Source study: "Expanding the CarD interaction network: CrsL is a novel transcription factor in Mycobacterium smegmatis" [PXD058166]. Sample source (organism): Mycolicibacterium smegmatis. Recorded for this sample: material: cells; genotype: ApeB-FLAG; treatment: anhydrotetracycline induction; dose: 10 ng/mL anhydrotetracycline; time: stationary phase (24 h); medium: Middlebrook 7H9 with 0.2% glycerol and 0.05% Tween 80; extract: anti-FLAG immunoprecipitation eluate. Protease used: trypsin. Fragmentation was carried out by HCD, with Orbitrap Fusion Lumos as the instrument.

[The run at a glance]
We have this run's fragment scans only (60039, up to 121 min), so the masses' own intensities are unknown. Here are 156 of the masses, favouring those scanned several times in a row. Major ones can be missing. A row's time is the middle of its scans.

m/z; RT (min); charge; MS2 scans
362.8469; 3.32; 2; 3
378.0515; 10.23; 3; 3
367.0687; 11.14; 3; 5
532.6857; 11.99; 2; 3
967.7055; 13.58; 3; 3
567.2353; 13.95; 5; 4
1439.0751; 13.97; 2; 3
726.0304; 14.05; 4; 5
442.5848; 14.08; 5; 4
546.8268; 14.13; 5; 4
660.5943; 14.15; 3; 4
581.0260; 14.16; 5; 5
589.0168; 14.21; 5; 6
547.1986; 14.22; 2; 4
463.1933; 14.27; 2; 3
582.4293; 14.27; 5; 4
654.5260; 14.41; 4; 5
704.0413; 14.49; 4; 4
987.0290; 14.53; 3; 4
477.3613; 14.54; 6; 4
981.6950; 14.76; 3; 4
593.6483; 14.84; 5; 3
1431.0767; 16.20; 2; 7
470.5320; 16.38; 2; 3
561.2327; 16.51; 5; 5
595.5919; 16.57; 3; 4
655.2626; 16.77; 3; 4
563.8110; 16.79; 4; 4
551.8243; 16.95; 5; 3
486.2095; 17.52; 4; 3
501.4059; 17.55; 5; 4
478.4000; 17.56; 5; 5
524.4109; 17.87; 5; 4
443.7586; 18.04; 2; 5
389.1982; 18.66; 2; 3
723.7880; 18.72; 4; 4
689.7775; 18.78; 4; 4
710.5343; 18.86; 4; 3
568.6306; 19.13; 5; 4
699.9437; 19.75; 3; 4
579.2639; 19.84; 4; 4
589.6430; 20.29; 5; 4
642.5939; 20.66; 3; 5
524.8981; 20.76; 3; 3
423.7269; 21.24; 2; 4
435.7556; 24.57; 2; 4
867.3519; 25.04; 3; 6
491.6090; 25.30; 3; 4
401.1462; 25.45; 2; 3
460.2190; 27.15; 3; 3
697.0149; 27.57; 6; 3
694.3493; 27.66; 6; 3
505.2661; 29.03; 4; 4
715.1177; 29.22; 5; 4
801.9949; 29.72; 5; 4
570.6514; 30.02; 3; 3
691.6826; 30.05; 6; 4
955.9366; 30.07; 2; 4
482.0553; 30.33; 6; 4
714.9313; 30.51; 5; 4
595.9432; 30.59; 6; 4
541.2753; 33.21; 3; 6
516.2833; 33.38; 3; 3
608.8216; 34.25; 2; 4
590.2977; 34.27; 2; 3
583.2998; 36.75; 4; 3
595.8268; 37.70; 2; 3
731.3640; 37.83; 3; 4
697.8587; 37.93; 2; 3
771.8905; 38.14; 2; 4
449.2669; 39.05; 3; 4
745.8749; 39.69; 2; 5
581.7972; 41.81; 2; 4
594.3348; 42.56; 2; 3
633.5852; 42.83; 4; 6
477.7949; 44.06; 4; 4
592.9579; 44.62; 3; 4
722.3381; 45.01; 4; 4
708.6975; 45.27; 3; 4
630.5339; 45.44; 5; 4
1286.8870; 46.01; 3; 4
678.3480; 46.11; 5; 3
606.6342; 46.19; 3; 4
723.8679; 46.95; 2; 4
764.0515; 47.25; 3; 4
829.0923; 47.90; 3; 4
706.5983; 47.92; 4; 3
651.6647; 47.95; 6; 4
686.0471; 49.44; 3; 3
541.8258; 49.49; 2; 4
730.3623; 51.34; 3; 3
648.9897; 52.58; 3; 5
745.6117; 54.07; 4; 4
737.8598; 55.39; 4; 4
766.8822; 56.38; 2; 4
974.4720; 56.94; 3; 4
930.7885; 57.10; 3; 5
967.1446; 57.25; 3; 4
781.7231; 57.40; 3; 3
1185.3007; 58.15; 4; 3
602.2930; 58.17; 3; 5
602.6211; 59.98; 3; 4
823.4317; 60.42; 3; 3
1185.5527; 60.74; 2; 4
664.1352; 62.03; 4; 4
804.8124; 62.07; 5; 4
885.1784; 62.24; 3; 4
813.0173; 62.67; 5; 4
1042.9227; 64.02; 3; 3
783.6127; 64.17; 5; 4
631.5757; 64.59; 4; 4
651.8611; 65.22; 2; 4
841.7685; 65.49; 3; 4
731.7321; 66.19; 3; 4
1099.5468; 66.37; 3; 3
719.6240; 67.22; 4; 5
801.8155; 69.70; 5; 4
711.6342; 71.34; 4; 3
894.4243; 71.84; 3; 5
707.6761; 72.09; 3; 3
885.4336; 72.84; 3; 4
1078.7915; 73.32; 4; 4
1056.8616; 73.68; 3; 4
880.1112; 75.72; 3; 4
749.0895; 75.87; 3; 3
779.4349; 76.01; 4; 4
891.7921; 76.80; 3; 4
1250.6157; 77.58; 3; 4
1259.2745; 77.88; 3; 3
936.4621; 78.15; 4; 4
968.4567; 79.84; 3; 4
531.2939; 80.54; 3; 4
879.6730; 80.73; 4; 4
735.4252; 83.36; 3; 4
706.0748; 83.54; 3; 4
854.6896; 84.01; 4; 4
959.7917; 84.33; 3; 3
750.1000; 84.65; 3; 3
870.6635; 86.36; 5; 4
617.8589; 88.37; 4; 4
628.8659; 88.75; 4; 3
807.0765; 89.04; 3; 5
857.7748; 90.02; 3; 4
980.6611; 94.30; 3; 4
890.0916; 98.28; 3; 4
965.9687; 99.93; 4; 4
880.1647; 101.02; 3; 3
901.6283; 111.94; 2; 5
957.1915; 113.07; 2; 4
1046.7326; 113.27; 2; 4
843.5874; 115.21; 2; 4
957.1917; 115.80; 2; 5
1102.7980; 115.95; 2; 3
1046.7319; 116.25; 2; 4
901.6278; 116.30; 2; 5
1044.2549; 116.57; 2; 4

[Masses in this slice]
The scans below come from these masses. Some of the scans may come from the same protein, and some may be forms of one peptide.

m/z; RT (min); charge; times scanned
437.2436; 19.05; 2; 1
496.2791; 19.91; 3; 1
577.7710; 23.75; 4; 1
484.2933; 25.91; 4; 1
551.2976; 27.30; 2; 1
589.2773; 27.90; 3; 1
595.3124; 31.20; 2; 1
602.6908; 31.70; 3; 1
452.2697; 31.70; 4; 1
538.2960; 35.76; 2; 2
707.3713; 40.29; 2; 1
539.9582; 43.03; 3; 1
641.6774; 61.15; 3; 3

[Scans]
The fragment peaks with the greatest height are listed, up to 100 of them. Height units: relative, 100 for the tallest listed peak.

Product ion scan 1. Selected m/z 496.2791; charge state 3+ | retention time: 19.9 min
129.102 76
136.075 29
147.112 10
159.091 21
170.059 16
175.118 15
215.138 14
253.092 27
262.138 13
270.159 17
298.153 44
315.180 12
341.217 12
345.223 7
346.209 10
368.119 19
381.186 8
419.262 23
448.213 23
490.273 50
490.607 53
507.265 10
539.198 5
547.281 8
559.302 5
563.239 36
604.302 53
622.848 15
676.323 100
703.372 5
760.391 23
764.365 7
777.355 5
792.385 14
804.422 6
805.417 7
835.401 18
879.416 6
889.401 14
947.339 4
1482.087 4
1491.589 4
Annotated peaks: 490.607 [precursor-H2O^3+ isotope] | 604.302 [y6] | 490.273 [precursor-H2O^3+] | 760.391 [y8] | 622.848 [y12^2+] | 175.118 [y1] | 215.138 [a2] | 547.281 [y5] | 345.223 [y3] | 703.372 [y7]
Sequences that fit: {"ELKDKLGVGSDAVR": "99%"}
Likely interfering peptide: WKIDGSER (2+, m/z 495.75): 315.180 [b2] | 448.213 [y4] | 563.239 [y5] | 676.323 [y6] | 804.422 [y7]

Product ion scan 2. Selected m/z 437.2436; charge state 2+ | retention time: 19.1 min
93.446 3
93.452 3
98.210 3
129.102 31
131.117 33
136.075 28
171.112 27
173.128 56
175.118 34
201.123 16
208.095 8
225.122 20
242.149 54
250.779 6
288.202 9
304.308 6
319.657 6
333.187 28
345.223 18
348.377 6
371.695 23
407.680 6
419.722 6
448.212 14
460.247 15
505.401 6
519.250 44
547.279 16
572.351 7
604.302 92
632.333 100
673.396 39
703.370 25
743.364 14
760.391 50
Against scan 1, this peptide measures about 613.34 Da lighter. Shared peaks include that scan's y1, y3, y5, y6, y7 and y8.
Annotated peaks: 604.302 [y6] | 760.391 [y8] | 175.118 [y1] | 171.112 [b2] | 703.370 [y7] | 371.695 [y8-H2O^2+] | 345.223 [y3] | 547.279 [y5] | 460.247 [y4] | 743.364 [y8-NH3]
Sequences that fit: {"LGVGSDAVR": "99%"}
Likely interfering peptide: LQLADSAR (2+, m/z 437.24): 242.149 [b2] | 333.187 [y3] | 448.212 [y4] | 519.250 [y5] | 632.333 [y6]

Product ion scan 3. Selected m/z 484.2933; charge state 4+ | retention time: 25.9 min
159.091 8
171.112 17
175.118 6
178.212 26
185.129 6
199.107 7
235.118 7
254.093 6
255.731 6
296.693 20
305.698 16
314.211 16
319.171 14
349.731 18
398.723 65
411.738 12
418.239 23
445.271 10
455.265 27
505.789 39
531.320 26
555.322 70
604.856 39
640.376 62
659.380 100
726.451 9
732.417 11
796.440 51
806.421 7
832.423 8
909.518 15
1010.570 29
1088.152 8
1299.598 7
Annotated peaks: 659.380 [y7] | 555.322 [y11^2+] | 398.723 [y8^2+] | 640.376 [y13^2+] | 796.440 [y8] | 604.856 [y12^2+] | 505.789 [y10^2+] | 1010.570 [y10] | 455.265 [y9^2+] | 531.320 [y5] | 418.239 [y4] | 171.112 [internal-AV] | 909.518 [y9] | 319.171 [y3] | 726.451 [b7] | 199.107 [b2-NH3] | 175.118 [y1] | 185.129 [internal-IA]
Sequences that fit: {"KSKPTIAVVTLHGAIVSGR": "99%"}

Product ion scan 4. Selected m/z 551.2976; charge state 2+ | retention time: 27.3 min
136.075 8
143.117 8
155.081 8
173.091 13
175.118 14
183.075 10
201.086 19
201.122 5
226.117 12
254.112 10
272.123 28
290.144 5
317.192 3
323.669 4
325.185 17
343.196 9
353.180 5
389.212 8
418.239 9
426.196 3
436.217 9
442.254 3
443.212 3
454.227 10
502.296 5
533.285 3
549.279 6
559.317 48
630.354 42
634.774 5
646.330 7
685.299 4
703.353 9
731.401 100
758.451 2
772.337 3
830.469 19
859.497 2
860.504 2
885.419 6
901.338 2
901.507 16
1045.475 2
Annotated peaks: 731.401 [y7] | 559.317 [y5] | 630.354 [y6] | 272.123 [b3] | 830.469 [y8] | 201.086 [b2] | 901.507 [y9] | 175.118 [y1] | 173.091 [a2] | 454.227 [b5-H2O] | 183.075 [b2-H2O] | 254.112 [b3-H2O] | 343.196 [internal-AAVT] | 389.212 [y3] | 502.296 [y4] | 353.180 [b4-H2O] | 201.122 [internal-VT] | 290.144 [y2] | 442.254 [y9-H2O^2+]
Sequences that fit: {"EAAVTAGLVDR": "99%"}
Likely interfering peptide: YEHRADLPC[+57.0215]GSTIGPMTAAR (4+, m/z 551.52): 317.192 [y3] | 418.239 [y4] | 549.279 [y5] | 646.330 [y6] | 703.353 [y7] | 772.337 [b6] | 885.419 [b7]

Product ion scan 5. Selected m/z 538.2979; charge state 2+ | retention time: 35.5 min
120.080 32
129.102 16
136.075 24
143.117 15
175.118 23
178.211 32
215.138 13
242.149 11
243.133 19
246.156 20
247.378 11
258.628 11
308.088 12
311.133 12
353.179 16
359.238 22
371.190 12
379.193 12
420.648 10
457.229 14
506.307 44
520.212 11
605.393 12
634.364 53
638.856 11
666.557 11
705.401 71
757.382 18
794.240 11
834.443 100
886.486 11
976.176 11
Annotated peaks: 834.443 [y7] | 705.401 [y6] | 634.364 [y5] | 506.307 [y4] | 120.080 [imm(F)] | 175.118 [y1] | 359.238 [y3] | 246.156 [y2] | 243.133 [internal-IE] | 353.179 [b4-H2O] | 215.138 [internal-IE-CO] | 371.190 [b4] | 242.149 [b3]
Sequences that fit: {"AGIEAQFIAR": "99%"}

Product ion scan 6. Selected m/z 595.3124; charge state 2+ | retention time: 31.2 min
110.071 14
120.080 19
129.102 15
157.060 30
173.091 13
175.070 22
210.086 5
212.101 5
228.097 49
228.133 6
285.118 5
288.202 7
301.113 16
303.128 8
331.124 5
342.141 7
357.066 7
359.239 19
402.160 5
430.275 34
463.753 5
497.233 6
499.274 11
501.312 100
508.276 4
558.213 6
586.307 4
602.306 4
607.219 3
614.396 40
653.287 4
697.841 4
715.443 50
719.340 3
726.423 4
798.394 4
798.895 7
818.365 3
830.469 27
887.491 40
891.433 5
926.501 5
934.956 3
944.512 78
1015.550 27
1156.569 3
Annotated peaks: 501.312 [y5] | 944.512 [y10] | 715.443 [y7] | 228.097 [b3-H2O] | 614.396 [y6] | 887.491 [y9] | 430.275 [y4] | 157.060 [b2-H2O] | 830.469 [y8] | 1015.550 [y11] | 175.070 [b2] | 359.239 [y3] | 301.113 [internal-AGGD] | 499.274 [y11-H2O^2+] | 303.128 [b4] | 288.202 [y2] | 342.141 [b5-H2O] | 558.213 [b7-H2O] | 331.124 [internal-GGDT] | 285.118 [b4-H2O] | 463.753 [y10-H2O^2+] | 926.501 [y10-H2O] | 508.276 [y11^2+] | 586.307 [precursor-H2O^2+]
Sequences that fit: {"SSAGGDTIAAALR": "99%"}

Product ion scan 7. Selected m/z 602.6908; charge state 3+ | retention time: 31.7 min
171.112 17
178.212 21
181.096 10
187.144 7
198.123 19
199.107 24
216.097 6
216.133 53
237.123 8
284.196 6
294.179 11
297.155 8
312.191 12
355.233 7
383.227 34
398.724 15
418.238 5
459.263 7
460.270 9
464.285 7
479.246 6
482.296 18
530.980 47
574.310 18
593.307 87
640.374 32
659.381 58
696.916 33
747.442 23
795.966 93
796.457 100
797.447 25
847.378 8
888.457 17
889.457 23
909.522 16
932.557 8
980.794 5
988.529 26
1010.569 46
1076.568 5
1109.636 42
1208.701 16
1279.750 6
Relative to scan 3, this peptide measures about 128.09 Da lighter. Recurring here: that scan's y4, y7, y8^2+, y9, y10 and y13^2+.
Annotated peaks: 795.966 [y16^2+] | 659.381 [y7] | 216.133 [b2] | 530.980 [y16^3+] | 1010.569 [y10] | 1109.636 [y11] | 383.227 [internal-PTIA] | 696.916 [y14^2+] | 640.374 [y13^2+] | 199.107 [b2-NH3] | 747.442 [y15^2+] | 198.123 [b2-H2O] | 482.296 [internal-PTIAV] | 171.112 [internal-AV] | 909.522 [y9] | 1208.701 [y12] | 398.724 [y8^2+] | 312.191 [internal-PTI] | 294.179 [internal-PTI-H2O] | 1279.750 [y13] | 284.196 [internal-IAV] | 418.238 [y4]
Sequences that fit: {"SKPTIAVVTLHGAIVSGR": "99%"}

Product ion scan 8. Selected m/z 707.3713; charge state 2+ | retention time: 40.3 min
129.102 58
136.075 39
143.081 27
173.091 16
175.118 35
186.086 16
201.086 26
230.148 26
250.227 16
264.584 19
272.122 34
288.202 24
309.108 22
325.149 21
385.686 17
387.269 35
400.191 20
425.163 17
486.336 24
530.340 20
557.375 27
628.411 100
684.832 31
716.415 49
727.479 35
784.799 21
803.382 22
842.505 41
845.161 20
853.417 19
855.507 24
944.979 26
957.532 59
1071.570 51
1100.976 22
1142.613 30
Annotated peaks: 628.411 [y6] | 957.532 [y9] | 1071.570 [y10] | 842.505 [y8] | 727.479 [y7] | 387.269 [y3] | 175.118 [y1] | 272.122 [b3] | 1142.613 [y11] | 143.081 [internal-AA] | 557.375 [y5] | 201.086 [b2] | 486.336 [y4] | 288.202 [y2] | 325.149 [b4-H2O] | 186.086 [internal-AN] | 173.091 [a2]
Sequences that fit: {"EAAANDDVAAVVLR": "99%"}

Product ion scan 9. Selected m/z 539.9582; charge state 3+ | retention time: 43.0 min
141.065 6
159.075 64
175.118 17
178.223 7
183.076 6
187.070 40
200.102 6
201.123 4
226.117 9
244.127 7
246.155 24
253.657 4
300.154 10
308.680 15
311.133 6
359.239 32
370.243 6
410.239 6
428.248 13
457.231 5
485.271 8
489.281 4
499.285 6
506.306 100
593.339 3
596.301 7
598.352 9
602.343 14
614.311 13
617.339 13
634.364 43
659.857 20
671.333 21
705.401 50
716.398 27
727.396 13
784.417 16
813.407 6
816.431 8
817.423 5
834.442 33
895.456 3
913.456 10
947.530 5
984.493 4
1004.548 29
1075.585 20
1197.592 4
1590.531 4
Relative to scan 5, this peptide measures about 542.27 Da heavier. The peaks in common include scan 5's y1, y2, y3, y4, y5, y6 and y7. Moved by the same mass: that scan's b3 to 784.417 (b8 here), b4 to 913.456 (b9 here).
Annotated peaks: 506.306 [y4] | 159.075 [a2] | 705.401 [y6] | 634.364 [y5] | 187.070 [b2] | 834.442 [y7] | 359.239 [y3] | 1004.548 [y9] | 716.398 [y13^2+] | 246.155 [y2] | 671.333 [b7] | 1075.585 [y10] | 659.857 [y12^2+] | 175.118 [y1] | 784.417 [b8] | 602.343 [y11^2+] | 614.311 [b6] | 428.248 [internal-ALDK] | 617.339 [y5-NH3] | 300.154 [b3] | 913.456 [b9] | 816.431 [y7-H2O] | 596.301 [b6-H2O] | 244.127 [internal-DK] | 200.102 [internal-AQ] | 370.243 [internal-KAGI] | 947.530 [y8] | 817.423 [y7-NH3] | 457.231 [b9^2+] | 489.281 [y4-NH3] | 253.657 [y4^2+] | 984.493 [b10] | 895.456 [b9-H2O] | 593.339 [y11-H2O^2+]
Sequences that fit: {"DALDKAGIEAQFIAR": "99%"}

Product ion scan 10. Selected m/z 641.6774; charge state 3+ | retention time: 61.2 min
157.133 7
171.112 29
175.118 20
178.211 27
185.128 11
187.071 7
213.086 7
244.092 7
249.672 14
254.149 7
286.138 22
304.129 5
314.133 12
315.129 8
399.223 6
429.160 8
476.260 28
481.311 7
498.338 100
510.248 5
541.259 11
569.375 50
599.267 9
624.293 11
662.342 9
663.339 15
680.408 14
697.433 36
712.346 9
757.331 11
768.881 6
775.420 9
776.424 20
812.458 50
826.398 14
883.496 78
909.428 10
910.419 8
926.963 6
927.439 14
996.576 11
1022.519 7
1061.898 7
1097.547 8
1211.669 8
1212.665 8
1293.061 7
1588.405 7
Annotated peaks: 498.338 [y4] | 883.496 [y8] | 812.458 [y7] | 569.375 [y5] | 697.433 [y6] | 171.112 [b2] | 286.138 [b3] | 175.118 [y1] | 826.398 [b8] | 680.408 [y6-NH3] | 249.672 [y4^2+] | 927.439 [b9] | 314.133 [internal-PDT] | 185.128 [internal-LA] | 541.259 [internal-PDTIN] | 996.576 [y9] | 909.428 [b9-H2O] | 712.346 [b7] | 599.267 [b6] | 910.419 [b9-NH3] | 1212.665 [y11 isotope] | 315.129 [internal-ADQ] | 1211.669 [y11] | 429.160 [internal-DPDT] | 244.092 [internal-DQ] | 1022.519 [b10-H2O] | 481.311 [y4-NH3] | 187.071 [internal-AD] | 213.086 [internal-DP] | 157.133 [internal-LA-CO]
Sequences that fit: {"GLDPDTINTLADQAPLLR": "99%"}

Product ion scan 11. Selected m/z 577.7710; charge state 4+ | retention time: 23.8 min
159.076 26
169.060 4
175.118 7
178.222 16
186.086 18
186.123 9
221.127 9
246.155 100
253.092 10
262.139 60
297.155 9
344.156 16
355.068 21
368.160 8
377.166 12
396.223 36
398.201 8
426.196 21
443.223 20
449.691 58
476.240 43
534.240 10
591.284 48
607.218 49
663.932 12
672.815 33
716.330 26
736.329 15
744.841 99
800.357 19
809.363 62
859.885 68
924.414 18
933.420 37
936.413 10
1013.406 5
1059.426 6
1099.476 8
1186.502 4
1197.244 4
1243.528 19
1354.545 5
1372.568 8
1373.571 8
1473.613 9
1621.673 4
Annotated peaks: 246.155 [y2] | 744.841 [y13^2+] | 859.885 [y15^2+] | 809.363 [y14^2+] | 591.284 [y10^2+] | 476.240 [y8^2+] | 933.420 [y16^2+] | 672.815 [y11^2+] | 716.330 [y12^2+] | 159.076 [b2] | 426.196 [b5-NH3] | 443.223 [b5] | 800.357 [y14-H2O^2+] | 924.414 [y16-H2O^2+] | 186.086 [internal-AN] | 344.156 [b4] | 736.329 [y13-NH3^2+] | 175.118 [y1]
Sequences that fit: {"SAANVFTEGSYTEPHREADAR": "99%"}

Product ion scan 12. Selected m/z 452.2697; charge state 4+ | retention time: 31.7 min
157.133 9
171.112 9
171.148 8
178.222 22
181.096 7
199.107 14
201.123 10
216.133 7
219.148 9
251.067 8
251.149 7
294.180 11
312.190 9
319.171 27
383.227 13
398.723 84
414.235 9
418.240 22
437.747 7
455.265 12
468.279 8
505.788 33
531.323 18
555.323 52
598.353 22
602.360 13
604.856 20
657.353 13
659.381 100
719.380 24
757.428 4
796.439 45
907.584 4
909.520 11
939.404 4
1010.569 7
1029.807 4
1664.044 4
The same neutral mass as scan 7, in a different charge state and at about the same time. The peaks in common include scan 7's b2, y4, y7, y8^2+, y9 and y10.
Annotated peaks: 659.381 [y7] | 398.723 [y8^2+] | 555.323 [y11^2+] | 796.439 [y8] | 505.788 [y10^2+] | 319.171 [y3] | 418.240 [y4] | 598.353 [b6] | 604.856 [y12^2+] | 531.323 [y5] | 199.107 [b2-NH3] | 602.360 [y6] | 383.227 [b11^3+] | 455.265 [y9^2+] | 294.180 [internal-PTI-H2O] | 909.520 [y9] | 201.123 [internal-VT] | 414.235 [b4] | 312.190 [internal-PTI] | 171.112 [internal-AV] | 251.149 [internal-LH] | 1010.569 [y10] | 216.133 [b2]
Sequences that fit: {"SKPTIAVVTLHGAIVSGR": "99%"}

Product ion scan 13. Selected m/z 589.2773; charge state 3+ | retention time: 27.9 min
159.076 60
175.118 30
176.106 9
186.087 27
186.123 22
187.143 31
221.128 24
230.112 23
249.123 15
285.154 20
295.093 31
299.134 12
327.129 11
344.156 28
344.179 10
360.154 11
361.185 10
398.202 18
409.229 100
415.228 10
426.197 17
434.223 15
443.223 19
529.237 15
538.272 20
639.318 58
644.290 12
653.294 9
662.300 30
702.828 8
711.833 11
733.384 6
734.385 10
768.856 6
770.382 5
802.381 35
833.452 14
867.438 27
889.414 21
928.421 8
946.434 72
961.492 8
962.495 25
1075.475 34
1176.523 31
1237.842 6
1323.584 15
Against scan 11, this peptide measures about 542.24 Da lighter. Shared peaks include scan 11's b2, b4, b5 and y1. Moved by the same mass, divided by the ion's charge: scan 11's y16^2+ to 662.300 (y11^2+ here).
Annotated peaks: 409.229 [y3] | 946.434 [y8] | 159.076 [b2] | 639.318 [y5] | 802.381 [y6] | 1075.475 [y9] | 1176.523 [y10] | 175.118 [y1] | 662.300 [y11^2+] | 344.156 [b4] | 186.087 [internal-AN] | 221.128 [internal-FT-CO] | 230.112 [b3] | 889.414 [y7] | 285.154 [internal-ANV] | 538.272 [y4] | 443.223 [b5] | 426.197 [b5-NH3] | 529.237 [y9-H2O^2+] | 249.123 [internal-FT] | 1323.584 [y11] | 327.129 [b4-NH3] | 711.833 [y12^2+] | 415.228 [a5] | 361.185 [internal-NVF] | 653.294 [y11-H2O^2+] | 702.828 [y12-H2O^2+] | 928.421 [y8-H2O] | 768.856 [y13^2+]
Sequences that fit: {"SAANVFTEGSYTEPHR": "99%"}

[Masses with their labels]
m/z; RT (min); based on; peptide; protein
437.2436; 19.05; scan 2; LGVGSDAVR; sppA
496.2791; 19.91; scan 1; ELKDKLGVGSDAVR; sppA
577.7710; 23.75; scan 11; SAANVFTEGSYTEPHREADAR; sppA
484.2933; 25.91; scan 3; KSKPTIAVVTLHGAIVSGR; sppA
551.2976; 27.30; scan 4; EAAVTAGLVDR; sppA
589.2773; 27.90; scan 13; SAANVFTEGSYTEPHR; sppA
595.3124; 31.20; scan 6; SSAGGDTIAAALR; sppA
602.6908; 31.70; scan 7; SKPTIAVVTLHGAIVSGR; sppA
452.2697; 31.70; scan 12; SKPTIAVVTLHGAIVSGR; sppA
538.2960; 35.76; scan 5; AGIEAQFIAR; sppA
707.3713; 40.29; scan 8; EAAANDDVAAVVLR; sppA
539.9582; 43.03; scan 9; DALDKAGIEAQFIAR; sppA
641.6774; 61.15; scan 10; GLDPDTINTLADQAPLLR; sppA

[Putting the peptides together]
- Scans 1, 2, 3, 4, 5, 6, 7, 8, 9, 10, 11, 12 and 13: 12 peptides of Signal peptide peptidase SppA, 67K type (sppA, A0QSH0). These scans cover residues 157-171, 176-196, 214-242, 298-316, 327-353 and 425-438 of its 594 residues.